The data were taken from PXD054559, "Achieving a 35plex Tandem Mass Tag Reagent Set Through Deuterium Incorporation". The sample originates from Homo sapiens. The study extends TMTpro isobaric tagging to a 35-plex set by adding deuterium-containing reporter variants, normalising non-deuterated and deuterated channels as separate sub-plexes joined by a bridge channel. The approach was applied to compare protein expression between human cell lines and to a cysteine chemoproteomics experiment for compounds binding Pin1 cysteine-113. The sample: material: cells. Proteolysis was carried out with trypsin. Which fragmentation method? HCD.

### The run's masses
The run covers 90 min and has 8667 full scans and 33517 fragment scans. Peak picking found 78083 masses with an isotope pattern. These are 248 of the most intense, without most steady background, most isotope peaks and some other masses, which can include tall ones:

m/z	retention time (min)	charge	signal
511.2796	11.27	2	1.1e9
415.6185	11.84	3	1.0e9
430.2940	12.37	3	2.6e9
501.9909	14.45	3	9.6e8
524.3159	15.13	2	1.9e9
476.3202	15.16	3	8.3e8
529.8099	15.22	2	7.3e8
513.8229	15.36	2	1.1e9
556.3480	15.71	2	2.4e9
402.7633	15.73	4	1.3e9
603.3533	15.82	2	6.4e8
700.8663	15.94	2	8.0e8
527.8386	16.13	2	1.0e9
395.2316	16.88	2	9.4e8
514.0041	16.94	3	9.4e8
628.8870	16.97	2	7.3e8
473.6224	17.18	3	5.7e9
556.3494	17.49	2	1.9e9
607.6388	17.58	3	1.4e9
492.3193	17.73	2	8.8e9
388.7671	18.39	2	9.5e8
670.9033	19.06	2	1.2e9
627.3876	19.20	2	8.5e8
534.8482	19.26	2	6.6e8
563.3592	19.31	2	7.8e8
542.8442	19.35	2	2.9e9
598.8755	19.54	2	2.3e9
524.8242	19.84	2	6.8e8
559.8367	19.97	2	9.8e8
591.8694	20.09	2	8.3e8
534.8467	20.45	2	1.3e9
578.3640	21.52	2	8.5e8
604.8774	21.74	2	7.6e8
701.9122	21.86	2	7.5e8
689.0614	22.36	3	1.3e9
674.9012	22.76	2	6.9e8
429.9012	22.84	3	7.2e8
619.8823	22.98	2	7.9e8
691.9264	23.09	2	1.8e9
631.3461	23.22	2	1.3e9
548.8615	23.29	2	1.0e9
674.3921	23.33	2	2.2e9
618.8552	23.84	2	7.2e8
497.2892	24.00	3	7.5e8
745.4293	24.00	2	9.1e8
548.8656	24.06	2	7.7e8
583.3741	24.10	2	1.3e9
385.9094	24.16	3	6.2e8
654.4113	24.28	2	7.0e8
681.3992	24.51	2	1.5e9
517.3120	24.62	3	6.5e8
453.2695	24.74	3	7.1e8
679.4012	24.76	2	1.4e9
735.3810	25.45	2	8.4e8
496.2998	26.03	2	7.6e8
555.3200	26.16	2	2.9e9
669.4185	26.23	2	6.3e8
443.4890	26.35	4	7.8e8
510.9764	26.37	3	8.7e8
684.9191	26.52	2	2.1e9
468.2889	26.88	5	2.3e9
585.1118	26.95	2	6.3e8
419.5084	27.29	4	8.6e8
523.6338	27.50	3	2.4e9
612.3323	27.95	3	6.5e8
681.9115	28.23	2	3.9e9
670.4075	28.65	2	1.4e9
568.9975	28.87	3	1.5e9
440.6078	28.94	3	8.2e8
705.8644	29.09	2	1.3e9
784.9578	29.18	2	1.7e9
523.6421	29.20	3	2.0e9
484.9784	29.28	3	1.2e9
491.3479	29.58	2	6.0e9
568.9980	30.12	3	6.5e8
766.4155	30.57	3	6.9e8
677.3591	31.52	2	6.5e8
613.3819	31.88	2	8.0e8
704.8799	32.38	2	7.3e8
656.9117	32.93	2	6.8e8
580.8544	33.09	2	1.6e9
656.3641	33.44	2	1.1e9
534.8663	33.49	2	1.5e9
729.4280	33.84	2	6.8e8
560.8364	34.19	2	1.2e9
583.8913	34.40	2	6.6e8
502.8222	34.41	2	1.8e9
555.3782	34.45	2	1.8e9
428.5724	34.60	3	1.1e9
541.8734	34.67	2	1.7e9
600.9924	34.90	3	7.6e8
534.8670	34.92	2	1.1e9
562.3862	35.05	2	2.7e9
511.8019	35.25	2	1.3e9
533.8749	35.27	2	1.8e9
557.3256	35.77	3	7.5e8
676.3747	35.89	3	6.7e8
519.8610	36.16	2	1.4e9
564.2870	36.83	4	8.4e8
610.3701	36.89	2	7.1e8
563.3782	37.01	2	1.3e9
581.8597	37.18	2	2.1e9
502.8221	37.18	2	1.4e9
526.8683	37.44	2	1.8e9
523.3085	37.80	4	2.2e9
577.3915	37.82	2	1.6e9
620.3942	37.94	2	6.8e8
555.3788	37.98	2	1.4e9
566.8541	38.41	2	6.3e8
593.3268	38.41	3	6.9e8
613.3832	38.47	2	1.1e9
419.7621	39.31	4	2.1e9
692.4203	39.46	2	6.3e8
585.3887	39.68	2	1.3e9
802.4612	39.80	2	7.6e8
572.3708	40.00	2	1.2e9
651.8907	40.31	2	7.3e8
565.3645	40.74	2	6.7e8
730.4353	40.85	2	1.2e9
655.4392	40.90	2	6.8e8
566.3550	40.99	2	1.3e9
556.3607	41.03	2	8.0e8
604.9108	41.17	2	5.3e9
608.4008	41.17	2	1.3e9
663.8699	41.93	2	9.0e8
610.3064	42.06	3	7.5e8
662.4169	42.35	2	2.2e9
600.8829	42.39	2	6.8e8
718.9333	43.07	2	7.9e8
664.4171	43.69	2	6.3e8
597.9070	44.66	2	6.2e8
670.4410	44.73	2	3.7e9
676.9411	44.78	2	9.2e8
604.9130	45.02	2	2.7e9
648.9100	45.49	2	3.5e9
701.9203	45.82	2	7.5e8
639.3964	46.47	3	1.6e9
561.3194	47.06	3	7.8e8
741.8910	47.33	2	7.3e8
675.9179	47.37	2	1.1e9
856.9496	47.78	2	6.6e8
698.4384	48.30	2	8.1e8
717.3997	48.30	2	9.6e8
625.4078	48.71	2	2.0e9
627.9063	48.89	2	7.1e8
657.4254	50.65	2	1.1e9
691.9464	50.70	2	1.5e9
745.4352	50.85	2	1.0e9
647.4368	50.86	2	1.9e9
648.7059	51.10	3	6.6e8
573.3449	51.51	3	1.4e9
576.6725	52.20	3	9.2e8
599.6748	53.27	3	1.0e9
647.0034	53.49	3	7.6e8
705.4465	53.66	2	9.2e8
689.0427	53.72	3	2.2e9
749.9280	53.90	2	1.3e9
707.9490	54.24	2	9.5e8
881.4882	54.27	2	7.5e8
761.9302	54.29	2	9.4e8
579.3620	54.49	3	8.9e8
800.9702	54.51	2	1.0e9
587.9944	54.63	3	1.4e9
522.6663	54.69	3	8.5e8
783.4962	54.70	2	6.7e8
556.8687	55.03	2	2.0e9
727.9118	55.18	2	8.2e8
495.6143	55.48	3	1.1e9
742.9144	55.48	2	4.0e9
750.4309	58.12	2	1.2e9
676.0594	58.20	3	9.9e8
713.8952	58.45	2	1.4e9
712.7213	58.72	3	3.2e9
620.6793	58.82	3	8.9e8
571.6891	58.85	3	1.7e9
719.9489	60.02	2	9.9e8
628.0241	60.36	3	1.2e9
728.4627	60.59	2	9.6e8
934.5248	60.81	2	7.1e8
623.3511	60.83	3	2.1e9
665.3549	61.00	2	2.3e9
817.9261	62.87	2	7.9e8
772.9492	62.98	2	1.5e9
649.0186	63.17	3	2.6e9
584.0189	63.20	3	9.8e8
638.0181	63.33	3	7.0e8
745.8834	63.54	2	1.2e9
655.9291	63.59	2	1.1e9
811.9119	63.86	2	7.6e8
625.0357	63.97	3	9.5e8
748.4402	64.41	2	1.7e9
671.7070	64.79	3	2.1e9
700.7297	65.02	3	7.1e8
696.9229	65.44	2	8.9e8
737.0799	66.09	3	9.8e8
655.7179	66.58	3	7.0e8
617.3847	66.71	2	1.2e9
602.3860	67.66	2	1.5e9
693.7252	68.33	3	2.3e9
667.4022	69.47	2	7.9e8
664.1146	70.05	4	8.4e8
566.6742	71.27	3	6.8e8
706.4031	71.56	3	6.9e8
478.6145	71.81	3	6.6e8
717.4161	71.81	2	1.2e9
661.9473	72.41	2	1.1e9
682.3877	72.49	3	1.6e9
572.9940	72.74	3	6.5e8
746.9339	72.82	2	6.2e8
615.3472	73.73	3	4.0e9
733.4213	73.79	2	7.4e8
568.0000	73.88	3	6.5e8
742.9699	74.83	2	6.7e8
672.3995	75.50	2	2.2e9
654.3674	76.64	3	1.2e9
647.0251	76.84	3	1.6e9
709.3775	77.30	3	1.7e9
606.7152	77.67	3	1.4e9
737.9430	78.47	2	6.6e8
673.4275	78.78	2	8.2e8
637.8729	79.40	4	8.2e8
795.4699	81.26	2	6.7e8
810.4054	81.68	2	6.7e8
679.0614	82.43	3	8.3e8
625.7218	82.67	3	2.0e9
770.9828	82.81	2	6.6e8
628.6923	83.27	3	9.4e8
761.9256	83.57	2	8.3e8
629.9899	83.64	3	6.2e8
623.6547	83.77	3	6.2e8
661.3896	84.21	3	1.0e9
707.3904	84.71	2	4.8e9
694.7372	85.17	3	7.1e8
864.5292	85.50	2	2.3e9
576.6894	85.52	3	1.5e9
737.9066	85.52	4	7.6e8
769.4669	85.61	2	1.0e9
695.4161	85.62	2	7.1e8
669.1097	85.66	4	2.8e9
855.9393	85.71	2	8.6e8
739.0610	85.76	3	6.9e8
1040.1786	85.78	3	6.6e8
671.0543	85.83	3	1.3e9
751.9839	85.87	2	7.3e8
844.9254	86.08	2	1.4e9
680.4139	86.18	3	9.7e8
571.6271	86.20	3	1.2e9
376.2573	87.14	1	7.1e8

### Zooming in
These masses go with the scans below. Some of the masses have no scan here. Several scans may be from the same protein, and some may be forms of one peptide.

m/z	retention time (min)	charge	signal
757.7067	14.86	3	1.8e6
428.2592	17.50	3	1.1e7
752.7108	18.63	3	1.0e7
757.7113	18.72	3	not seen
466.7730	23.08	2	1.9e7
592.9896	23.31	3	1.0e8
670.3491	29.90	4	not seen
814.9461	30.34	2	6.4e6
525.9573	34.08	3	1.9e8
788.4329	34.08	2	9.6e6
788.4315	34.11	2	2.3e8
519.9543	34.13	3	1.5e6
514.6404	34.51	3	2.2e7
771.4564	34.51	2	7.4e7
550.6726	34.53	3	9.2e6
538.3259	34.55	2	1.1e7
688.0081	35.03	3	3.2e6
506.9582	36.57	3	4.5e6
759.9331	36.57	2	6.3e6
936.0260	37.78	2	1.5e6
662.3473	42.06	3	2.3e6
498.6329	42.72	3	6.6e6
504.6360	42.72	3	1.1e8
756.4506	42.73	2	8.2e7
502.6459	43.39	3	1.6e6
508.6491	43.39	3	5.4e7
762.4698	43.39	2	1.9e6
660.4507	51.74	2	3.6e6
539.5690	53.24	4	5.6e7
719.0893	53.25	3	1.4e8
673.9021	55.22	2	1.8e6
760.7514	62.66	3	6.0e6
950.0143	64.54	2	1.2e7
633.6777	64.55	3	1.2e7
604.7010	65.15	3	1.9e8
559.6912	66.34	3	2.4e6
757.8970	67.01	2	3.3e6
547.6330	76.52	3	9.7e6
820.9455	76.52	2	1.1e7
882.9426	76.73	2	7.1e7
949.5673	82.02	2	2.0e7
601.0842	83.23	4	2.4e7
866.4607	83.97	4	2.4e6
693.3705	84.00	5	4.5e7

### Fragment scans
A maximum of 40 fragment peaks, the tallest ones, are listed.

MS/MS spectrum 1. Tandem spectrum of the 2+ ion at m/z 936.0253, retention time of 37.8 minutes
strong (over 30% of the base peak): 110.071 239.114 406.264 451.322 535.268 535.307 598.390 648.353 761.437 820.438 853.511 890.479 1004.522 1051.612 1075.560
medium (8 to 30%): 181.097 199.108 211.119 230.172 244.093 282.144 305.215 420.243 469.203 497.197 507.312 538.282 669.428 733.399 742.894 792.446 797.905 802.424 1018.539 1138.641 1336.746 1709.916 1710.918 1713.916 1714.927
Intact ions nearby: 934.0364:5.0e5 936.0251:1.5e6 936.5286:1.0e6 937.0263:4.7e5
Explained peaks: 451.322 -> y1, 598.390 -> y2, 669.428 -> y3, 853.511 -> y5, 1051.612 -> y7, 1138.641 -> y8, 1336.746 -> y10, 406.264 -> b1, 535.307 -> b2, 733.399 -> b4, 820.438 -> b5, 1018.539 -> b7, 802.424 -> b5-H2O, 507.312 -> a2, 792.446 -> a5, 181.097 -> internal PT-H2O, 199.108 -> internal PT, 305.215 -> intact tag
Rank 1: [TMTpro]-TEPTSPTPSAFK[TMTpro] (99%)
Source protein: Proline and serine-rich protein 1 (PROSER1, Q86XN7)

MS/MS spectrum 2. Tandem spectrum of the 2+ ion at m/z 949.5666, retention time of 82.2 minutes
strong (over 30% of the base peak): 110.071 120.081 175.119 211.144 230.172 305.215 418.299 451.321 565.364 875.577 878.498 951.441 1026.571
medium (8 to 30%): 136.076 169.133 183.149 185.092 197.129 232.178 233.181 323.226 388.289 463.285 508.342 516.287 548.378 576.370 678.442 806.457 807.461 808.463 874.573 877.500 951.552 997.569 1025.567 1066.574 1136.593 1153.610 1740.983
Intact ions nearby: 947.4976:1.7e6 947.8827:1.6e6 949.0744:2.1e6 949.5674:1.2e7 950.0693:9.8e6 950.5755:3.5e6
Explained peaks: 451.321 -> y1, 508.342 -> y2, 565.364 -> y3, 678.442 -> y4, 874.573 -> y6, 463.285 -> b2, 576.370 -> b3, 806.457 -> b5, 877.500 -> b6, 548.378 -> a3, 120.081 -> Imm-F, 305.215 -> intact tag
Rank 1: [TMTpro]-GTLTEAFPVLGGK[TMTpro] (99%)
Source protein: Tripeptidyl-peptidase 2 (TPP2, P29144)

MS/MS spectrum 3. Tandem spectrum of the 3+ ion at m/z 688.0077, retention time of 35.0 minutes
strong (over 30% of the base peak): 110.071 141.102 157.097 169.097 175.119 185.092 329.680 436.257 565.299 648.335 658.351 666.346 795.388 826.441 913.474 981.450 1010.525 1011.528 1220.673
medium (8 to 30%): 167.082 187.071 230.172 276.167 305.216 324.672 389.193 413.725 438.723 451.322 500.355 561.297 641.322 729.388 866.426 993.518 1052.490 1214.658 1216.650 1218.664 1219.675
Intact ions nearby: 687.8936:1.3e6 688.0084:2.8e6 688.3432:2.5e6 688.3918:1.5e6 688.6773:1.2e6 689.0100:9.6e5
Explained peaks: 175.119 -> y1, 561.297 -> y5, 658.351 -> y6, 329.680 -> y6^2, 729.388 -> y7, 826.441 -> y8, 413.725 -> y8^2, 913.474 -> y9, 1010.525 -> y10, 436.257 -> b1, 565.299 -> b2, 666.346 -> b3, 795.388 -> b4, 866.426 -> b5, 981.450 -> b6, 1052.490 -> b7, 641.322 -> y6-NH3, 648.335 -> b3-H2O, 141.102 -> internal AP-CO, 157.097 -> internal PS-CO, 167.082 -> internal PS-H2O, 169.097 -> internal AP, 185.092 -> internal PS, 187.071 -> internal AD, 305.216 -> intact tag, 1011.528 -> y10+i
Rank 1: [TMTpro]-METEADAPSPAPSLGER (99%)
Source protein: Chromodomain-helicase-DNA-binding protein 3 (CHD3, Q12873)

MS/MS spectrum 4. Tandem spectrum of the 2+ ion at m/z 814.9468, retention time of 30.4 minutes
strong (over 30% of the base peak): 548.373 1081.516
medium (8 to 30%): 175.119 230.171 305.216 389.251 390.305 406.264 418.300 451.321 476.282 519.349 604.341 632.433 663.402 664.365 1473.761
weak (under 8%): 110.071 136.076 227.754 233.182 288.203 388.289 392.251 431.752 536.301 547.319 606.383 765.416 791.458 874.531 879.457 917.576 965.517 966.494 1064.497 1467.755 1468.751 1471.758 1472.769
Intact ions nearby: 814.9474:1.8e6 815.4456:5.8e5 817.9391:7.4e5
Explained peaks: 451.321 -> y1, 548.373 -> y2, 663.402 -> y3, 965.517 -> y6, 418.300 -> b1, 664.365 -> b3, 765.416 -> b4, 879.457 -> b5, 966.494 -> b6, 1081.516 -> b7, 1064.497 -> b7-NH3, 390.305 -> a1, 305.216 -> intact tag
Rank 1: [TMTpro]-IMDTNSDPK[TMTpro] (99%)
Source protein: Prolyl endopeptidase-like (PREPL, Q4J6C6)

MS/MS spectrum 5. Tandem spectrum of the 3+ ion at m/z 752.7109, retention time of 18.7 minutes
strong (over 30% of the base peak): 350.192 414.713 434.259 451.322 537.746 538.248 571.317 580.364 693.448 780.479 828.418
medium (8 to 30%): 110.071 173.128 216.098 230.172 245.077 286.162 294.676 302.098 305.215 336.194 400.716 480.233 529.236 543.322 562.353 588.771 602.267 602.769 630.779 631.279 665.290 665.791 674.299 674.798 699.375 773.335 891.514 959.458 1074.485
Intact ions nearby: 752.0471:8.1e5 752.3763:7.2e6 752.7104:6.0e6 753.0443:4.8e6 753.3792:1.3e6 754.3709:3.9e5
Explained peaks: 451.322 -> y1, 580.364 -> y2, 693.448 -> y3, 780.479 -> y4, 434.259 -> b1, 571.317 -> b2, 286.162 -> b2^2, 699.375 -> b3, 350.192 -> b3^2, 828.418 -> b4, 414.713 -> b4^2, 959.458 -> b5, 480.233 -> b5^2, 1074.485 -> b6, 537.746 -> b6^2, 602.267 -> b7^2, 630.779 -> b8^2, 674.299 -> b9^2, 562.353 -> y2-H2O, 891.514 -> y5-NH3, 529.236 -> b6-NH3^2, 665.290 -> b9-H2O^2, 773.335 -> b11-NH3^2, 543.322 -> a2, 216.098 -> internal SQ, 245.077 -> internal DE, 302.098 -> internal DEG, 110.071 -> Imm-H, 305.215 -> intact tag, 538.248 -> b6^2+i, 602.769 -> b7^2+i, 631.279 -> b8^2+i, 665.791 -> b9-H2O^2+i, 674.798 -> b9^2+i
Rank 1: [TMTpro]-EHQEMDEGSQSLEK[TMTpro] as its M+1 isotope (99%)
Source protein: Protein ELYS (AHCTF1, Q8WYP5)

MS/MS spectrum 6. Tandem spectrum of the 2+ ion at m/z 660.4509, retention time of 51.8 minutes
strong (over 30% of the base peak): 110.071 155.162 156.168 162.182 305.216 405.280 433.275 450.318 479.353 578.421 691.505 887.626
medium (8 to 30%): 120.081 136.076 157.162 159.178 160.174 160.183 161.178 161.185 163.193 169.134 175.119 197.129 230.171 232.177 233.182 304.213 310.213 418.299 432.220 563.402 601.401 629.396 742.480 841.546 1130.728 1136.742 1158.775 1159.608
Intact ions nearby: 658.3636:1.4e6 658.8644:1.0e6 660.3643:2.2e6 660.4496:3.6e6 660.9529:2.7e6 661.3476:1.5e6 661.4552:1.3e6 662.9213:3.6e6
Explained peaks: nothing assigned
Rank 1: unassigned

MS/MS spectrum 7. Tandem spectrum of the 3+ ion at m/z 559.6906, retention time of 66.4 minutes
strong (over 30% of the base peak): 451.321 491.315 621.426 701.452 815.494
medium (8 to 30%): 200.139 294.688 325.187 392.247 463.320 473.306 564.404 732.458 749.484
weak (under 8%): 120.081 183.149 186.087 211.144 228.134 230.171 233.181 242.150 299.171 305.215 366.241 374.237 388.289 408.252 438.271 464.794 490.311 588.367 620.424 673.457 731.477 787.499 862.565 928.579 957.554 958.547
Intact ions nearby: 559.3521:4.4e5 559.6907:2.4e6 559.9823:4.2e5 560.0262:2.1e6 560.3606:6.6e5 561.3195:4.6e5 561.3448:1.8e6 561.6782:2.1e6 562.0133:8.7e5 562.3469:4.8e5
Explained peaks: 451.321 -> y1, 564.404 -> y2, 621.426 -> y3, 749.484 -> y4, 862.565 -> y5, 392.247 -> b1, 491.315 -> b2, 588.367 -> b3, 701.452 -> b4, 815.494 -> b5, 928.579 -> b6, 731.477 -> y4-H2O, 732.458 -> y4-NH3, 473.306 -> b2-H2O, 463.320 -> a2, 673.457 -> a4, 787.499 -> a5, 183.149 -> internal PL-CO, 186.087 -> internal QG, 200.139 -> internal LN-CO, 211.144 -> internal PL, 228.134 -> internal LN, 242.150 -> internal IQ, 299.171 -> internal IQG, 325.187 -> internal PLN, 438.271 -> internal PLNI, 305.215 -> intact tag
Rank 1: [TMTpro]-SVPLNIQGLK[TMTpro] (99%)
Source protein: Histone-lysine N-methyltransferase NSD3 (NSD3, Q9BZ95)

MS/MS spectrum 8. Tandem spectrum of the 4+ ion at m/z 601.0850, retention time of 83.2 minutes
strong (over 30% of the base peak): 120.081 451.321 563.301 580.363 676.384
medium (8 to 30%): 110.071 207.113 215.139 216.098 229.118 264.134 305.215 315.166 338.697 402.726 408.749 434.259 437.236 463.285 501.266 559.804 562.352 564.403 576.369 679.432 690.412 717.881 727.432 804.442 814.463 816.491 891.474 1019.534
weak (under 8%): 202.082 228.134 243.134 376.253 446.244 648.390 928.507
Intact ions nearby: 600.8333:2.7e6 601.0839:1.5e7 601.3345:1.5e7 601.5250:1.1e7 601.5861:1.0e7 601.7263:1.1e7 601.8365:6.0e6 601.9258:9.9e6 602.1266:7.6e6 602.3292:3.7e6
Explained peaks: 451.321 -> y1, 580.363 -> y2, 727.432 -> y3, 814.463 -> y4, 928.507 -> y5, 434.259 -> b1, 563.301 -> b2, 676.384 -> b3, 804.442 -> b4, 891.474 -> b5, 1019.534 -> b6, 562.352 -> y2-H2O, 648.390 -> a3, 202.082 -> internal NS, 215.139 -> internal EL-CO, 216.098 -> internal QS, 228.134 -> internal QV, 229.118 -> internal VE, 243.134 -> internal EL, 315.166 -> internal SQV, 120.081 -> Imm-F, 305.215 -> intact tag
Rank 1: [TMTpro]-EELQSQVELLNSFEK[TMTpro] (99%)
Source protein: Tripeptidyl-peptidase 2 (TPP2, P29144)

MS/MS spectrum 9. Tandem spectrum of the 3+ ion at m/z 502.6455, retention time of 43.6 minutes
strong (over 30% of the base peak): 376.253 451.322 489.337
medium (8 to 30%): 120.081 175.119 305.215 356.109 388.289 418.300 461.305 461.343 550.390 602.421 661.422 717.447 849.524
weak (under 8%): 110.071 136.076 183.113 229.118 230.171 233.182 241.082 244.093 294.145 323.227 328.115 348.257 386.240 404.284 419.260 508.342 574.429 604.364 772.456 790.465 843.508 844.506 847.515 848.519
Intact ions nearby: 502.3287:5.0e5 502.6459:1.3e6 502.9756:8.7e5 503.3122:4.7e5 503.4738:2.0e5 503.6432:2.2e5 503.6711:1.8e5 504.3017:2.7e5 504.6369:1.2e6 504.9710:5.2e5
Explained peaks: 451.322 -> y1, 550.390 -> y2, 661.422 -> y3, 376.253 -> b1, 489.337 -> b2, 602.421 -> b3, 717.447 -> b4, 772.456 -> y4-NH3, 386.240 -> y4-H2O^2, 348.257 -> a1, 461.343 -> a2, 574.429 -> a3, 229.118 -> internal ID, 244.093 -> internal DQ, 305.215 -> intact tag
Rank 1: [TMTpro]-ALIDQE[Dehydrated]VK[TMTpro] (90%)
Source protein: Acyl-protein thioesterase 1 (LYPLA1, O75608)

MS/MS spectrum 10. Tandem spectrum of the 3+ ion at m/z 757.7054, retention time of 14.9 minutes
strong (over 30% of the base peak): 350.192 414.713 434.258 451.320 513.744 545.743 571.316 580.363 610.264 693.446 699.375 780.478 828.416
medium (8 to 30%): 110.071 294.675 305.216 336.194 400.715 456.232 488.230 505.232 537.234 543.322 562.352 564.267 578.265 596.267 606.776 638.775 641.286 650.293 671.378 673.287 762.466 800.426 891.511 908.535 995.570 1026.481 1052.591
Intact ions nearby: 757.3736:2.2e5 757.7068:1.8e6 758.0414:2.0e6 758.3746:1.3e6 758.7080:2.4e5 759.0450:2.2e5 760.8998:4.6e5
Explained peaks: 451.320 -> y1, 580.363 -> y2, 693.446 -> y3, 780.478 -> y4, 908.535 -> y5, 995.570 -> y6, 1052.591 -> y7, 434.258 -> b1, 571.316 -> b2, 699.375 -> b3, 350.192 -> b3^2, 828.416 -> b4, 414.713 -> b4^2, 488.230 -> b5^2, 545.743 -> b6^2, 610.264 -> b7^2, 638.775 -> b8^2, 562.352 -> y2-H2O, 762.466 -> y4-H2O, 891.511 -> y5-NH3, 1026.481 -> b6-CH4SO, 537.234 -> b6-NH3^2, 673.287 -> b9-H2O^2, 543.322 -> a2, 671.378 -> a3, 800.426 -> a4, 110.071 -> Imm-H, 305.216 -> intact tag
Rank 1: [TMTpro]-EHQEM[Oxidation]DEGSQSLEK[TMTpro] (99%)
Source protein: Protein ELYS (AHCTF1, Q8WYP5)

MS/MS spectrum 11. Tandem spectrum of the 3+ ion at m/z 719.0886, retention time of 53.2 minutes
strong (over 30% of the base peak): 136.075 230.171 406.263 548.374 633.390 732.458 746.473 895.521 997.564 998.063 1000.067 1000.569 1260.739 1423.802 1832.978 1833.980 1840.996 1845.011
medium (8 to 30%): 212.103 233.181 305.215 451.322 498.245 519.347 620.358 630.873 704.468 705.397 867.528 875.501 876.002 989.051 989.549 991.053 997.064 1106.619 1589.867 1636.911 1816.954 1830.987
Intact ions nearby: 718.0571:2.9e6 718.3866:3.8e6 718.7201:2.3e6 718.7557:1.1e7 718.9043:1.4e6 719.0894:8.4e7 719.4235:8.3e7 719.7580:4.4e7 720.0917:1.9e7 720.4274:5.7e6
Explained peaks: 451.322 -> y1, 548.374 -> y2, 746.473 -> y4, 1260.739 -> y8, 630.873 -> y8^2, 1423.802 -> y9, 1636.911 -> y11, 875.501 -> y12^2, 406.263 -> b1, 519.347 -> b2, 633.390 -> b3, 732.458 -> b4, 895.521 -> b5, 1106.619 -> b7, 705.397 -> b9^2, 1589.867 -> b11-H2O, 867.528 -> a5, 212.103 -> internal PN, 136.075 -> Imm-Y, 305.215 -> intact tag, 876.002 -> y12^2+i
Rank 1: [TMTpro]-TINVYPNFRPTPK[TMTpro] (99%)
Source protein: NADH dehydrogenase [ubiquinone] 1 beta subcomplex subunit 4 (NDUFB4, O95168)

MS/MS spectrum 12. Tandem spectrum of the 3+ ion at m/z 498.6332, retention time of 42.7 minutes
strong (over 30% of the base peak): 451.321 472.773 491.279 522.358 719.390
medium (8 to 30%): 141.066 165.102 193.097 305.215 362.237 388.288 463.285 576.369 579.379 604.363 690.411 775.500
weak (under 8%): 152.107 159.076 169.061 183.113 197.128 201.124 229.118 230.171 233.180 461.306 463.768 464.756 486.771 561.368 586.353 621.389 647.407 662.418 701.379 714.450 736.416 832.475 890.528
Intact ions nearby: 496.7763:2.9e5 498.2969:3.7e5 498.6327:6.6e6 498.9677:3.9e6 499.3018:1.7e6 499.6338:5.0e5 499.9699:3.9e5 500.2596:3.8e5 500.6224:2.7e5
Explained peaks: 451.321 -> y1, 522.358 -> y2, 579.379 -> y3, 662.418 -> y4, 775.500 -> y5, 890.528 -> y6, 362.237 -> b1, 491.279 -> b2, 604.363 -> b3, 719.390 -> b4, 832.475 -> b5, 561.368 -> y3-H2O, 586.353 -> b3-H2O, 701.379 -> b4-H2O, 463.285 -> a2, 576.369 -> a3, 141.066 -> internal T[Dehydrated]G, 197.128 -> internal LT[Dehydrated], 201.124 -> internal LD-CO, 229.118 -> internal LD, 305.215 -> intact tag
Rank 1: [TMTpro]-GELDLT[Dehydrated]GAK[TMTpro] (90%)
Source protein: General transcription factor IIF subunit 2 (GTF2F2, P13984)

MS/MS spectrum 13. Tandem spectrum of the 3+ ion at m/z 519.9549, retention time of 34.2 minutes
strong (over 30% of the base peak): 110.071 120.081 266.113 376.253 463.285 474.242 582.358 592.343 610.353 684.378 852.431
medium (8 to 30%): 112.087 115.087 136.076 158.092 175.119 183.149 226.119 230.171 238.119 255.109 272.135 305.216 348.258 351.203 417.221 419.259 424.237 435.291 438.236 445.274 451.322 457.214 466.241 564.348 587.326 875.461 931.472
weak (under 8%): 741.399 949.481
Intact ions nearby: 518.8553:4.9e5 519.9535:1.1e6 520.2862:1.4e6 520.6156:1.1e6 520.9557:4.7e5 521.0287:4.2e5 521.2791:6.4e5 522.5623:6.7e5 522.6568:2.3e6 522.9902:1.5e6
Explained peaks: nothing assigned
Rank 1: none found

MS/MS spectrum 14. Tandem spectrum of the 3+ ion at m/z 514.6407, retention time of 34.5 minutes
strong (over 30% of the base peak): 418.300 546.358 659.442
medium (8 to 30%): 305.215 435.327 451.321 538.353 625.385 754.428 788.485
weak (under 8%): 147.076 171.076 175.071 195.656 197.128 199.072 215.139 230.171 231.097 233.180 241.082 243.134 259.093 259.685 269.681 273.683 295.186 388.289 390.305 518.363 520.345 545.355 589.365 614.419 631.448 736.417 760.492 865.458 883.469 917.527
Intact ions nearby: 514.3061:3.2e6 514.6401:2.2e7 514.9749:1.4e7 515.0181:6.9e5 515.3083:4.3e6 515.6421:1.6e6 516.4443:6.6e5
Explained peaks: 451.321 -> y1, 538.353 -> y2, 269.681 -> y2^2, 625.385 -> y3, 754.428 -> y4, 883.469 -> y5, 418.300 -> b1, 546.358 -> b2, 659.442 -> b3, 788.485 -> b4, 917.527 -> b5, 520.345 -> y2-H2O, 736.417 -> y4-H2O, 865.458 -> y5-H2O, 390.305 -> a1, 518.363 -> a2, 631.448 -> a3, 760.492 -> a4, 147.076 -> internal SS-CO, 175.071 -> internal SS, 215.139 -> internal IE-CO, 231.097 -> internal EE-CO, 241.082 -> internal EE-H2O, 243.134 -> internal IE, 259.093 -> internal EE, 305.215 -> intact tag
Rank 1: [TMTpro]-LQIEESSK[TMTpro] (99%)
Source protein: General transcription factor IIF subunit 2 (GTF2F2, P13984)

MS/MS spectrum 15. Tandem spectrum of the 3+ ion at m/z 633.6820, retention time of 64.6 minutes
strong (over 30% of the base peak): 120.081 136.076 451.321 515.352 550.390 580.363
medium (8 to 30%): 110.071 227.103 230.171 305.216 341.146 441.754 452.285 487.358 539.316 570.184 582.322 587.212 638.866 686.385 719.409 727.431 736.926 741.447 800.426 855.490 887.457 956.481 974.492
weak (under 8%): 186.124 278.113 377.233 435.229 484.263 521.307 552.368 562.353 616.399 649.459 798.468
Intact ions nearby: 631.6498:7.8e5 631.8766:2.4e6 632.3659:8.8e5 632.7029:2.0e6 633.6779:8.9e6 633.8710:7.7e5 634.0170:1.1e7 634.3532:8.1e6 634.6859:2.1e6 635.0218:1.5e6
Explained peaks: 451.321 -> y1, 580.363 -> y2, 727.431 -> y3, 798.468 -> y4, 515.352 -> b2, 741.447 -> b4, 855.490 -> b5, 562.353 -> y2-H2O, 487.358 -> a2, 227.103 -> internal PE, 341.146 -> internal PEN, 587.212 -> internal PENMD, 120.081 -> Imm-F, 305.216 -> intact tag
Rank 1: [TMTpro]-PLPENMDAFEK[TMTpro] (90%)
Source protein: Prolyl endopeptidase-like (PREPL, Q4J6C6)

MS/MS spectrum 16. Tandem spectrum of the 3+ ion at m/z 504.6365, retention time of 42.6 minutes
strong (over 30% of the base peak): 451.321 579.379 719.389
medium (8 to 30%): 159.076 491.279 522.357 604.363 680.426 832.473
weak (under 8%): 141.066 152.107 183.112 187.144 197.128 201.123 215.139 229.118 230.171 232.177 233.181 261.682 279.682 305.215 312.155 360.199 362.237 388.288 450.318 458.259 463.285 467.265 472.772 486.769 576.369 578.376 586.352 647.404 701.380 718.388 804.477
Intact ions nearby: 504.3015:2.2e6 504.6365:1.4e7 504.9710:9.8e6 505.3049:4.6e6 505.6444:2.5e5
Compared with scan 12, this peptide measures about 18.01 Da heavier. Recurring here: that scan's b1, b2, b3, b4, b5, y1, y2 and y3. Shifted by that mass: that scan's y4 to 680.426.
Explained peaks: 451.321 -> y1, 522.357 -> y2, 261.682 -> y2^2, 579.379 -> y3, 680.426 -> y4, 362.237 -> b1, 491.279 -> b2, 604.363 -> b3, 719.389 -> b4, 832.473 -> b5, 586.352 -> b3-H2O, 701.380 -> b4-H2O, 463.285 -> a2, 576.369 -> a3, 804.477 -> a5, 141.066 -> internal TG-H2O, 159.076 -> internal TG, 187.144 -> internal LT-CO, 197.128 -> internal LT-H2O, 201.123 -> internal LD-CO, 215.139 -> internal LT, 229.118 -> internal LD, 305.215 -> intact tag
Rank 1: [TMTpro]-GELDLTGAK[TMTpro] (99%)
Source protein: General transcription factor IIF subunit 2 (GTF2F2, P13984)

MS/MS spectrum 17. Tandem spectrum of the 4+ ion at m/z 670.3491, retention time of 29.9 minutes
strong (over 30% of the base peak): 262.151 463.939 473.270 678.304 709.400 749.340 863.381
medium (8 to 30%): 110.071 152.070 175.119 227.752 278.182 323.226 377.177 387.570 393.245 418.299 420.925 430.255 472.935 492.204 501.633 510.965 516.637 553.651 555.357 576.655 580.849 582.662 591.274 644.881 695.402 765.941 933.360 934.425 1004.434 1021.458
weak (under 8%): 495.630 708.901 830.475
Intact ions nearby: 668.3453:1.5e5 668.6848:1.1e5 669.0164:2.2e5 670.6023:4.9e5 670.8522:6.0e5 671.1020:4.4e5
Explained peaks: nothing assigned
Rank 1: unidentified

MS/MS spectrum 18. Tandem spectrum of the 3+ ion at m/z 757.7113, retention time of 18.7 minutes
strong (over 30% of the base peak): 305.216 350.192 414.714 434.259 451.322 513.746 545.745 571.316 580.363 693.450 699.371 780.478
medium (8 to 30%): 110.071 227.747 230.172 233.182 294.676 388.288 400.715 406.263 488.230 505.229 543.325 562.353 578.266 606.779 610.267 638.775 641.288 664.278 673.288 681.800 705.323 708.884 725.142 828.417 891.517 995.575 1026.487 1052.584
Same precursor as scan 10, but 4 min later. Shared peaks include that scan's b7^2, b8^2, y1, y2, y3, y4, y6 and y7.
Explained peaks: 451.322 -> y1, 580.363 -> y2, 693.450 -> y3, 780.478 -> y4, 995.575 -> y6, 1052.584 -> y7, 434.259 -> b1, 571.316 -> b2, 699.371 -> b3, 350.192 -> b3^2, 828.417 -> b4, 414.714 -> b4^2, 488.230 -> b5^2, 545.745 -> b6^2, 610.267 -> b7^2, 638.775 -> b8^2, 562.353 -> y2-H2O, 891.517 -> y5-NH3, 1026.487 -> b6-CH4SO, 673.288 -> b9-H2O^2, 406.263 -> a1, 543.325 -> a2, 110.071 -> Imm-H, 305.216 -> intact tag
Rank 1: [TMTpro]-EHQEM[Oxidation]DEGSQSLEK[TMTpro] (99%)
Source protein: Protein ELYS (AHCTF1, Q8WYP5)

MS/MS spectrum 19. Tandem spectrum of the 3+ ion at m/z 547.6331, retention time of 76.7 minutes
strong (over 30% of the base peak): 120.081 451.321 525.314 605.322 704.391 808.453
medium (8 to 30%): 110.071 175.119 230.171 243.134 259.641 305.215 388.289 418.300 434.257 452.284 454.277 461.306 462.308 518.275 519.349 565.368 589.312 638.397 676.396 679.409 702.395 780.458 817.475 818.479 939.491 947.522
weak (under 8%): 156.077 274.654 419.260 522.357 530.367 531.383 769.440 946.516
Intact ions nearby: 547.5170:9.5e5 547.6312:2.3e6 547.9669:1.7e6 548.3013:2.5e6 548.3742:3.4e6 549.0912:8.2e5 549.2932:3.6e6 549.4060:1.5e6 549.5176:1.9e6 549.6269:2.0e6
Explained peaks: 175.119 -> y1, 518.275 -> y4, 259.641 -> y4^2, 589.312 -> y5, 702.395 -> y6, 452.284 -> b1, 565.368 -> b2, 679.409 -> b3, 808.453 -> b4, 939.491 -> b5, 454.277 -> y4-CH4SO, 525.314 -> y5-CH4SO, 638.397 -> y6-CH4SO, 769.440 -> y7-CH4SO, 780.458 -> a4, 120.081 -> Imm-F, 305.215 -> intact tag
Rank 1: [TMTpro]-FLNEMIAPVM[Oxidation]R (99%)
Source protein: Prenylcysteine oxidase 1 (PCYOX1, Q9UHG3)

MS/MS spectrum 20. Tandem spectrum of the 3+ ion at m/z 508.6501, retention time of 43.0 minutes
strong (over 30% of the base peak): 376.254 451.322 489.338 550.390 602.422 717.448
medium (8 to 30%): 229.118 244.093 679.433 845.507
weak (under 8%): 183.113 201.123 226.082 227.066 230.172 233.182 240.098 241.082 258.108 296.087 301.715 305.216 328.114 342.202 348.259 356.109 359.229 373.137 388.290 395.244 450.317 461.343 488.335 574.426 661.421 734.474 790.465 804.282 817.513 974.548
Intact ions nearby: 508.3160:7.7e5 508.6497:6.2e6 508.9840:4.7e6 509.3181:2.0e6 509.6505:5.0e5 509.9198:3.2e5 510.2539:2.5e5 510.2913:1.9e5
Compared with scan 9, this peptide measures about 18.01 Da heavier. Recurring here: scan 9's b1, b2, b3, b4, y1 and y2. Moved by the same mass: scan 9's y3 to 679.433.
Explained peaks: 451.322 -> y1, 550.390 -> y2, 679.433 -> y3, 376.254 -> b1, 489.338 -> b2, 602.422 -> b3, 717.448 -> b4, 845.507 -> b5, 974.548 -> b6, 661.421 -> y3-H2O, 790.465 -> y4-NH3, 395.244 -> y4-H2O^2, 348.259 -> a1, 461.343 -> a2, 574.426 -> a3, 817.513 -> a5, 201.123 -> internal ID-CO, 229.118 -> internal ID, 240.098 -> internal QE-H2O, 244.093 -> internal DQ, 258.108 -> internal QE, 342.202 -> internal LID, 373.137 -> internal DQE, 305.216 -> intact tag
Rank 1: [TMTpro]-ALIDQEVK[TMTpro] (99%)
Source protein: Acyl-protein thioesterase 1 (LYPLA1, O75608)

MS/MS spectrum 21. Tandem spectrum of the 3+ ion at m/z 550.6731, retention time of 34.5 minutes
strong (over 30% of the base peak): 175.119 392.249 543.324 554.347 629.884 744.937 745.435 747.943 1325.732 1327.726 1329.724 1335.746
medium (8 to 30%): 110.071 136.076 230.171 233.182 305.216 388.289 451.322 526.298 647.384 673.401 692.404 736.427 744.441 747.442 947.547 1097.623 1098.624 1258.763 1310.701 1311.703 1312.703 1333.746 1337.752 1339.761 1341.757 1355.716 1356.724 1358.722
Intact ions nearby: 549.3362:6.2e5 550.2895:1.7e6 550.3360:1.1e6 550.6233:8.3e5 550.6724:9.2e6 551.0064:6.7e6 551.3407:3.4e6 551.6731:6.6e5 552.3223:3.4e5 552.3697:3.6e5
Explained peaks: 175.119 -> y1, 543.324 -> y5, 1258.763 -> y8, 629.884 -> y8^2, 392.249 -> b1, 554.347 -> b4^2, 526.298 -> y5-NH3, 673.401 -> b7-NH3^2, 647.384 -> a3, 305.216 -> intact tag
Rank 1: [TMTpro]-SPWK[TMTpro]PGTLR (90%)
Source protein: Uncharacterized protein KIAA1671 (KIAA1671, Q9BY89)

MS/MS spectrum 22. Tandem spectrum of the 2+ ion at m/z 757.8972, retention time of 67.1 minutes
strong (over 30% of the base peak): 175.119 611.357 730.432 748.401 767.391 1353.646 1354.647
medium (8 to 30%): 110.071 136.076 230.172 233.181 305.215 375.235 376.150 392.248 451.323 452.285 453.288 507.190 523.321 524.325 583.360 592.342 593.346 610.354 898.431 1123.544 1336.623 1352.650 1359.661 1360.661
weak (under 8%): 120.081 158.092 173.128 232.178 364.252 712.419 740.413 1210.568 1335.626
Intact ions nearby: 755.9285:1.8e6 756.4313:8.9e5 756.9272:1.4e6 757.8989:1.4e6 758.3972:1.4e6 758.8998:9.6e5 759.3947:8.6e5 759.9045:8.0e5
Explained peaks: 175.119 -> y1, 375.235 -> y3, 748.401 -> y6, 1123.544 -> y9, 392.248 -> b1, 767.391 -> b4, 898.431 -> b5, 158.092 -> y1-NH3, 364.252 -> a1, 376.150 -> internal PYD, 507.190 -> internal PYDM, 136.076 -> Imm-Y, 305.215 -> intact tag
Rank 1: [TMTpro]-SPYDMLESIR (99%)
Source protein: Annexin A2 (ANXA2, P07355) (or a close relative)

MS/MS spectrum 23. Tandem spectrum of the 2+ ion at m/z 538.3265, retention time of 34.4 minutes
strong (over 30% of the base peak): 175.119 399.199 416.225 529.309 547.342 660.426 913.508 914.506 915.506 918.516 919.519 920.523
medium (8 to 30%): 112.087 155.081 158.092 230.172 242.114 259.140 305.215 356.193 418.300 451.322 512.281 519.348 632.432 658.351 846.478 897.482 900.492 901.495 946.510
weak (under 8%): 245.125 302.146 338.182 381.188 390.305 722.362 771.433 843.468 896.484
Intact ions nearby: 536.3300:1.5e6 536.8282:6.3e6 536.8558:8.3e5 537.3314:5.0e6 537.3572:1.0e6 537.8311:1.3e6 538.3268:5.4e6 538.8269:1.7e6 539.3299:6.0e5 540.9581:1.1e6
Explained peaks: 175.119 -> y1, 416.225 -> y4, 529.309 -> y5, 658.351 -> y6, 418.300 -> b1, 547.342 -> b2, 660.426 -> b3, 158.092 -> y1-NH3, 245.125 -> y2-NH3, 302.146 -> y3-NH3, 399.199 -> y4-NH3, 512.281 -> y5-NH3, 390.305 -> a1, 519.348 -> a2, 632.432 -> a3, 155.081 -> internal PG, 242.114 -> internal PGS, 112.087 -> Imm-R-NH3, 305.215 -> intact tag
Rank 1: [TMTpro]-LEIPGSR (75%); else [TMTpro]-LELPGSR (15%)
Source protein: Tight junction-associated protein 1 (TJAP1, Q5JTD0) (or a close relative)

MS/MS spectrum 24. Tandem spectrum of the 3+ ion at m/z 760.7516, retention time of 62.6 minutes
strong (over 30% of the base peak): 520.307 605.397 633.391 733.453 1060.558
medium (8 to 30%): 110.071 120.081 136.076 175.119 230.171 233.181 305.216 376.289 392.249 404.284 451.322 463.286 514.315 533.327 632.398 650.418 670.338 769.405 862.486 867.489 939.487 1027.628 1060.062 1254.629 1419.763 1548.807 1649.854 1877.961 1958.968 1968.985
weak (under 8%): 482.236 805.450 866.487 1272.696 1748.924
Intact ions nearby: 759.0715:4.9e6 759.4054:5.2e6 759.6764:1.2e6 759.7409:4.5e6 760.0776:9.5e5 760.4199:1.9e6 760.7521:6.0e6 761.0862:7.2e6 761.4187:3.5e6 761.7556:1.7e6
Explained peaks: 175.119 -> y1, 482.236 -> y4, 1027.628 -> y6, 514.315 -> y6^2, 404.284 -> b1, 533.327 -> b2, 632.398 -> b3, 733.453 -> b4, 862.486 -> b5, 376.289 -> a1, 120.081 -> Imm-F, 136.076 -> Imm-Y, 305.216 -> intact tag
Rank 1: [TMTpro]-VEVTEFEDIK[TMTpro]SGYR (99%)
Source protein: Protein SET (SET, Q01105) (or a close relative)

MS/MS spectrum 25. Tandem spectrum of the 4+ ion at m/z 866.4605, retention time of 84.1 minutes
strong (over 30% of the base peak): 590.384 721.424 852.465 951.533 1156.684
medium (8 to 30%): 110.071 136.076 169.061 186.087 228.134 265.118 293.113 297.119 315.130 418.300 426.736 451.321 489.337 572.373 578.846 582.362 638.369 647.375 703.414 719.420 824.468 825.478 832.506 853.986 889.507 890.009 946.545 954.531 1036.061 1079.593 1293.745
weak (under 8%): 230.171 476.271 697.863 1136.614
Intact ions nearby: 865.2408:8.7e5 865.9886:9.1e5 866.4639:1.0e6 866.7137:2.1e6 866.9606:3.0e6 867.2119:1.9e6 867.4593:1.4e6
Explained peaks: 451.321 -> y1, 582.362 -> y2, 719.420 -> y3, 832.506 -> y4, 946.545 -> y5, 1156.684 -> y7, 578.846 -> y7^2, 1293.745 -> y8, 647.375 -> y8^2, 825.478 -> y12^2, 853.986 -> y13^2, 889.507 -> y14^2, 418.300 -> b1, 489.337 -> b2, 590.384 -> b3, 721.424 -> b4, 852.465 -> b5, 951.533 -> b6, 1079.593 -> b7, 1136.614 -> b8, 572.373 -> b3-H2O, 703.414 -> b4-H2O, 824.468 -> a5, 186.087 -> internal QG, 228.134 -> internal VQ, 265.118 -> internal EY-CO, 293.113 -> internal EY, 297.119 -> internal GQE-H2O, 315.130 -> internal GQE, 110.071 -> Imm-H, 136.076 -> Imm-Y, 890.009 -> y14^2+i
Rank 1: [TMTpro]-LATMMVQGQEYEAGGSVIHPLNLHMK[TMTpro] (99%)
Source protein: Prenylcysteine oxidase 1 (PCYOX1, Q9UHG3)

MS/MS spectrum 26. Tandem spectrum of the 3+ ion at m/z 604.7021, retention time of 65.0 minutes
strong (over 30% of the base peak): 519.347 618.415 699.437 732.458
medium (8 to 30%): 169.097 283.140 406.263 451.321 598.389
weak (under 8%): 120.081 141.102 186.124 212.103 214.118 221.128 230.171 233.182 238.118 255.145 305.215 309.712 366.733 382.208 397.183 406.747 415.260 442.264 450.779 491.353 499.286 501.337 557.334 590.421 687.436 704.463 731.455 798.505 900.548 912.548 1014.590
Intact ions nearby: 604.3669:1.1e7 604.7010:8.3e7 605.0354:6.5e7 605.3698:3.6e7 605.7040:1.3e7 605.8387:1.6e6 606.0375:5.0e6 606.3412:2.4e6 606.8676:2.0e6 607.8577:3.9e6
Explained peaks: 451.321 -> y1, 598.389 -> y2, 699.437 -> y3, 798.505 -> y4, 912.548 -> y5, 406.263 -> b1, 519.347 -> b2, 618.415 -> b3, 732.458 -> b4, 900.548 -> b6, 1014.590 -> b7, 501.337 -> b2-H2O, 491.353 -> a2, 590.421 -> a3, 704.463 -> a4, 141.102 -> internal PA-CO, 169.097 -> internal PA, 186.124 -> internal VN-CO, 212.103 -> internal NP, 214.118 -> internal VN, 283.140 -> internal NPA, 382.208 -> internal VNPA, 397.183 -> internal NPAN, 120.081 -> Imm-F, 305.215 -> intact tag
Rank 1: [TMTpro]-TLVNPANVTFK[TMTpro] (99%)
Source protein: Acyl-protein thioesterase 1 (LYPLA1, O75608)

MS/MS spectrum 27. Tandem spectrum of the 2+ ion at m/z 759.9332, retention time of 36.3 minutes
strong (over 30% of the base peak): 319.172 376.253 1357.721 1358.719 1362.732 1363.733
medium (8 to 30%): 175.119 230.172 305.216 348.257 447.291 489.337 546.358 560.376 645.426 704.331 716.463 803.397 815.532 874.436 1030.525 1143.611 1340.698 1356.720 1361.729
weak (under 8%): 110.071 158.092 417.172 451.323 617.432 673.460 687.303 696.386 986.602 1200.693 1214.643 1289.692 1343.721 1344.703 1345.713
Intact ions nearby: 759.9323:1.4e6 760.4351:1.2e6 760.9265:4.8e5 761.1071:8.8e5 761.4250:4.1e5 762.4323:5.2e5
Explained peaks: 175.119 -> y1, 319.172 -> y3, 704.331 -> y8, 803.397 -> y9, 874.436 -> y10, 1030.525 -> y12, 1143.611 -> y13, 376.253 -> b1, 489.337 -> b2, 546.358 -> b3, 645.426 -> b4, 716.463 -> b5, 815.532 -> b6, 986.602 -> b9, 1200.693 -> b11, 158.092 -> y1-NH3, 417.172 -> y4-NH3, 687.303 -> y8-NH3, 348.257 -> a1, 617.432 -> a4, 305.216 -> intact tag
Rank 1: [TMTpro]-ALGVAVGGGVDGSR (99%)
Source protein: Syntaxin-18 (STX18, Q9P2W9)

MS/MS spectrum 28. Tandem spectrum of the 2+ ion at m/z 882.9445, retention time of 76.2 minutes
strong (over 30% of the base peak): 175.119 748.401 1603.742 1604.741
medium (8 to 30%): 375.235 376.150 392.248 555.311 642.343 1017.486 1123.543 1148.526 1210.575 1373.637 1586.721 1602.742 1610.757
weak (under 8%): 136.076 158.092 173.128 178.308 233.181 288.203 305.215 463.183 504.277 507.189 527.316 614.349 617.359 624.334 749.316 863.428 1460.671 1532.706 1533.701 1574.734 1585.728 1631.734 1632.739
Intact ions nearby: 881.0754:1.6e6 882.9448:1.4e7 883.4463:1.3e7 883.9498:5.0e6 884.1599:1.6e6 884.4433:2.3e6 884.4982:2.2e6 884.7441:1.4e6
Relative to scan 22, this peptide measures about 250.09 Da heavier. Recurring here: that scan's b1, y1, y3, y6 and y9. Shifted by that mass: that scan's b4 to 1017.486 (b6 here), b5 to 1148.526 (b7 here).
Explained peaks: 175.119 -> y1, 288.203 -> y2, 375.235 -> y3, 504.277 -> y4, 617.359 -> y5, 748.401 -> y6, 863.428 -> y7, 1123.543 -> y9, 1210.575 -> y10, 1373.637 -> y11, 392.248 -> b1, 555.311 -> b2, 642.343 -> b3, 1017.486 -> b6, 1148.526 -> b7, 158.092 -> y1-NH3, 624.334 -> b3-H2O, 527.316 -> a2, 614.349 -> a3, 376.150 -> internal PYD, 463.183 -> internal SPYD, 507.189 -> internal PYDM, 749.316 -> internal PYDMLE, 136.076 -> Imm-Y, 305.215 -> intact tag
Rank 1: [TMTpro]-SYSPYDMLESIR (99%)
Source protein: Annexin A2 (ANXA2, P07355) (or a close relative)

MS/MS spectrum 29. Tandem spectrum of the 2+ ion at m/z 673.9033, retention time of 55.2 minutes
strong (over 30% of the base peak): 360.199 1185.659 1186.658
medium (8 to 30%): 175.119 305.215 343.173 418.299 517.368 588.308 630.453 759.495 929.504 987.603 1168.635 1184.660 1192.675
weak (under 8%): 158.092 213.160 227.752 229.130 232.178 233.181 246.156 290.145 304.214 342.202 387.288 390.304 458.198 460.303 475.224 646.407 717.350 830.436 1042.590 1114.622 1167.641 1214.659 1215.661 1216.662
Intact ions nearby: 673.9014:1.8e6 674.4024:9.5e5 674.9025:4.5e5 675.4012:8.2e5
Explained peaks: 175.119 -> y1, 246.156 -> y2, 360.199 -> y3, 475.224 -> y4, 588.308 -> y5, 717.350 -> y6, 830.436 -> y7, 929.504 -> y8, 418.299 -> b1, 517.368 -> b2, 630.453 -> b3, 759.495 -> b4, 987.603 -> b6, 158.092 -> y1-NH3, 229.130 -> y2-NH3, 343.173 -> y3-NH3, 458.198 -> y4-NH3, 390.304 -> a1, 213.160 -> internal VL, 342.202 -> internal VLE, 305.215 -> intact tag
Rank 1: [TMTpro]-IVLEIDNAR (50%); else [TMTpro]-VILEIDNAR (25%)

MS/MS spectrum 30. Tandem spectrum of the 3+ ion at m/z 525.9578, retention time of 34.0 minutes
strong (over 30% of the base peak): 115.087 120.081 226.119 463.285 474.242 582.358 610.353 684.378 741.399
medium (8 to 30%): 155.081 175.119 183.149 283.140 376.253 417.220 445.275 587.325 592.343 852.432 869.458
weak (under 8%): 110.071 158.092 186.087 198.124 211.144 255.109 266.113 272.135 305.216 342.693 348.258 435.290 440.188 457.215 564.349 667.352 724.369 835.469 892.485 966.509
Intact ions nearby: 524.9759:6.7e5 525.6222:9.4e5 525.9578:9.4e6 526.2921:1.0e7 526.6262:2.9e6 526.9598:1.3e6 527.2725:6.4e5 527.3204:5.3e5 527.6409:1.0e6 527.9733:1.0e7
Explained peaks: 175.119 -> y1, 417.220 -> y4, 474.242 -> y5, 587.325 -> y6, 684.378 -> y7, 342.693 -> y7^2, 741.399 -> y8, 869.458 -> y9, 966.509 -> y10, 376.253 -> b1, 463.285 -> b2, 610.353 -> b3, 835.469 -> b5, 892.485 -> b6, 158.092 -> y1-NH3, 272.135 -> y2-NH3, 457.215 -> y5-NH3, 667.352 -> y7-NH3, 724.369 -> y8-NH3, 852.432 -> y9-NH3, 445.275 -> b2-H2O, 592.343 -> b3-H2O, 348.258 -> a1, 435.290 -> a2, 582.358 -> a3, 155.081 -> internal GP, 183.149 -> internal PI-CO, 186.087 -> internal QG, 198.124 -> internal PQ-CO, 211.144 -> internal PI, 226.119 -> internal PQ, 283.140 -> internal PQG, 120.081 -> Imm-F, 305.216 -> intact tag
Rank 1: [TMTpro]-ASFPQGPIGGANR (99%)
Source protein: Acyl-protein thioesterase 1 (LYPLA1, O75608)

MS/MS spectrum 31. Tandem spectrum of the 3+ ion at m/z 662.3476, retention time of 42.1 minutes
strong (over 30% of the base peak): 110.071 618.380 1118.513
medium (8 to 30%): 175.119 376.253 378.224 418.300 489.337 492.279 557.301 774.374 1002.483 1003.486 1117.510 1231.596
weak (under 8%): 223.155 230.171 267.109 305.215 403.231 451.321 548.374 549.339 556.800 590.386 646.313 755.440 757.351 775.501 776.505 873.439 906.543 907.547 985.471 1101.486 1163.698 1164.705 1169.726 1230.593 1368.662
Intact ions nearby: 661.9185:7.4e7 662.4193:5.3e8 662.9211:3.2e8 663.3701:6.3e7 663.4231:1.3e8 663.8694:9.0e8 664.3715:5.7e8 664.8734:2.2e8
Explained peaks: 175.119 -> y1, 403.231 -> y3, 646.313 -> y5, 774.374 -> y6, 873.439 -> y7, 1002.483 -> y8, 1117.510 -> y9, 1230.593 -> y10, 376.253 -> b1, 489.337 -> b2, 618.380 -> b3, 755.440 -> b4, 378.224 -> b4^2, 492.279 -> b6^2, 556.800 -> b7^2, 757.351 -> y6-NH3, 985.471 -> y8-NH3, 590.386 -> a3, 267.109 -> internal EH, 110.071 -> Imm-H, 305.215 -> intact tag, 1003.486 -> y8+i
Rank 1: [TMTpro]-AIEHIDEVQNEIDR (99%)
Source protein: Protein SET (SET, Q01105) (or a close relative)

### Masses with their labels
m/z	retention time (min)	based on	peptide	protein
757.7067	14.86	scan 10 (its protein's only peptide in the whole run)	[TMTpro]-EHQEM[Oxidation]DEGSQSLEK[TMTpro]	AHCTF1 (rests on one peptide)
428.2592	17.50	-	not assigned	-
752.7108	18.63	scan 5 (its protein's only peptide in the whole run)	[TMTpro]-EHQEMDEGSQSLEK[TMTpro] as its M+1 isotope	AHCTF1 (rests on one peptide)
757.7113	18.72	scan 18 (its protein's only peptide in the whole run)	[TMTpro]-EHQEM[Oxidation]DEGSQSLEK[TMTpro]	AHCTF1 (rests on one peptide)
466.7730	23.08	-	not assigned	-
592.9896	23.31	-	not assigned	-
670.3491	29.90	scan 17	not assigned	-
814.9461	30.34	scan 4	[TMTpro]-IMDTNSDPK[TMTpro]	PREPL
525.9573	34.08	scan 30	[TMTpro]-ASFPQGPIGGANR	LYPLA1
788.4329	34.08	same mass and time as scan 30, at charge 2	[TMTpro]-ASFPQGPIGGANR	LYPLA1
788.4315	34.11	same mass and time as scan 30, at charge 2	[TMTpro]-ASFPQGPIGGANR	LYPLA1
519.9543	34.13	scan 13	not assigned	-
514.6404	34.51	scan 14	[TMTpro]-LQIEESSK[TMTpro]	GTF2F2
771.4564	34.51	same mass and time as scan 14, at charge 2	[TMTpro]-LQIEESSK[TMTpro]	GTF2F2
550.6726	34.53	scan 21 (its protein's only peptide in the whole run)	[TMTpro]-SPWK[TMTpro]PGTLR	KIAA1671 (rests on one peptide)
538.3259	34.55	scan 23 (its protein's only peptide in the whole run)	[TMTpro]-LEIPGSR (I or L uncertain)	TJAP1 (or a close relative) (rests on one peptide)
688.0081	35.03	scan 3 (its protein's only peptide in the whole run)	[TMTpro]-METEADAPSPAPSLGER	CHD3 (rests on one peptide)
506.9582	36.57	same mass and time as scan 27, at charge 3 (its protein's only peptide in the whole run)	[TMTpro]-ALGVAVGGGVDGSR	STX18 (rests on one peptide)
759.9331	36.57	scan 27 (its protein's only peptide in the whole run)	[TMTpro]-ALGVAVGGGVDGSR	STX18 (rests on one peptide)
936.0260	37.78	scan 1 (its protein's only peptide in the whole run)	[TMTpro]-TEPTSPTPSAFK[TMTpro]	PROSER1 (rests on one peptide)
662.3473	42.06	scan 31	[TMTpro]-AIEHIDEVQNEIDR	SET (or a close relative)
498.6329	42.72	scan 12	[TMTpro]-GELDLT[Dehydrated]GAK[TMTpro]	GTF2F2
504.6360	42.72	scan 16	[TMTpro]-GELDLTGAK[TMTpro]	GTF2F2
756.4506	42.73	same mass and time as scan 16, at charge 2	[TMTpro]-GELDLTGAK[TMTpro]	GTF2F2
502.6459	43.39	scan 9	[TMTpro]-ALIDQE[Dehydrated]VK[TMTpro]	LYPLA1
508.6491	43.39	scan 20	[TMTpro]-ALIDQEVK[TMTpro]	LYPLA1
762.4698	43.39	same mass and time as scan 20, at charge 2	[TMTpro]-ALIDQEVK[TMTpro]	LYPLA1
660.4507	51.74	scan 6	not assigned	-
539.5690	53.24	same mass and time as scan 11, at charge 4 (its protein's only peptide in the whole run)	[TMTpro]-TINVYPNFRPTPK[TMTpro]	NDUFB4 (rests on one peptide)
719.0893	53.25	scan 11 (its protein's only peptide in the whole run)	[TMTpro]-TINVYPNFRPTPK[TMTpro]	NDUFB4 (rests on one peptide)
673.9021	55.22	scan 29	[TMTpro]-IVLEIDNAR (uncertain)	-
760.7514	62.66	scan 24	[TMTpro]-VEVTEFEDIK[TMTpro]SGYR	SET (or a close relative)
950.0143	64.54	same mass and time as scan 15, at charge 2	[TMTpro]-PLPENMDAFEK[TMTpro]	PREPL
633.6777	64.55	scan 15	[TMTpro]-PLPENMDAFEK[TMTpro]	PREPL
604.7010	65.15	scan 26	[TMTpro]-TLVNPANVTFK[TMTpro]	LYPLA1
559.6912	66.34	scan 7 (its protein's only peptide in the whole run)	[TMTpro]-SVPLNIQGLK[TMTpro]	NSD3 (rests on one peptide)
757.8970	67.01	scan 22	[TMTpro]-SPYDMLESIR	ANXA2 (or a close relative)
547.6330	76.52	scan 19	[TMTpro]-FLNEMIAPVM[Oxidation]R	PCYOX1
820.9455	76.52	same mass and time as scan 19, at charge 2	[TMTpro]-FLNEMIAPVM[Oxidation]R	PCYOX1
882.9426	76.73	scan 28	[TMTpro]-SYSPYDMLESIR	ANXA2 (or a close relative)
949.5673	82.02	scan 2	[TMTpro]-GTLTEAFPVLGGK[TMTpro]	TPP2
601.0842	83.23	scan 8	[TMTpro]-EELQSQVELLNSFEK[TMTpro]	TPP2
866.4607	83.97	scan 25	[TMTpro]-LATMMVQGQEYEAGGSVIHPLNLHMK[TMTpro]	PCYOX1
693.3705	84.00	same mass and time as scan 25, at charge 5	[TMTpro]-LATMMVQGQEYEAGGSVIHPLNLHMK[TMTpro]	PCYOX1

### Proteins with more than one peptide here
- Scans 2 and 8: 2 peptides of Tripeptidyl-peptidase 2 (TPP2, P29144). These scans cover residues 172-186 and 716-728 of its 1249 residues.
- Scans 4 and 15: 2 peptides of Prolyl endopeptidase-like (PREPL, Q4J6C6). These scans cover residues 85-95 and 394-402 of its 727 residues.
- Scans 9, 20, 26 and 30: 3 peptides of Acyl-protein thioesterase 1 (LYPLA1, O75608). These scans cover residues 98-105, 150-162 and 191-201 of its 230 residues.
- Scans 12, 14 and 16: 2 peptides of General transcription factor IIF subunit 2 (GTF2F2, P13984). These scans cover residues 5-13 and 130-137 of its 249 residues.
- Scans 19 and 25: 2 peptides of Prenylcysteine oxidase 1 (PCYOX1, Q9UHG3). These scans cover residues 75-100 and 212-222 of its 505 residues.
- Scans 22 and 28: 2 peptides of Annexin A2 (ANXA2, P07355). These scans cover residues 234-245 of its 339 residues. Each could also come from a close relative.
- Scans 24 and 31: 2 peptides of Protein SET (SET, Q01105). These scans cover residues 44-57 and 123-136 of its 290 residues. Each could also come from a close relative.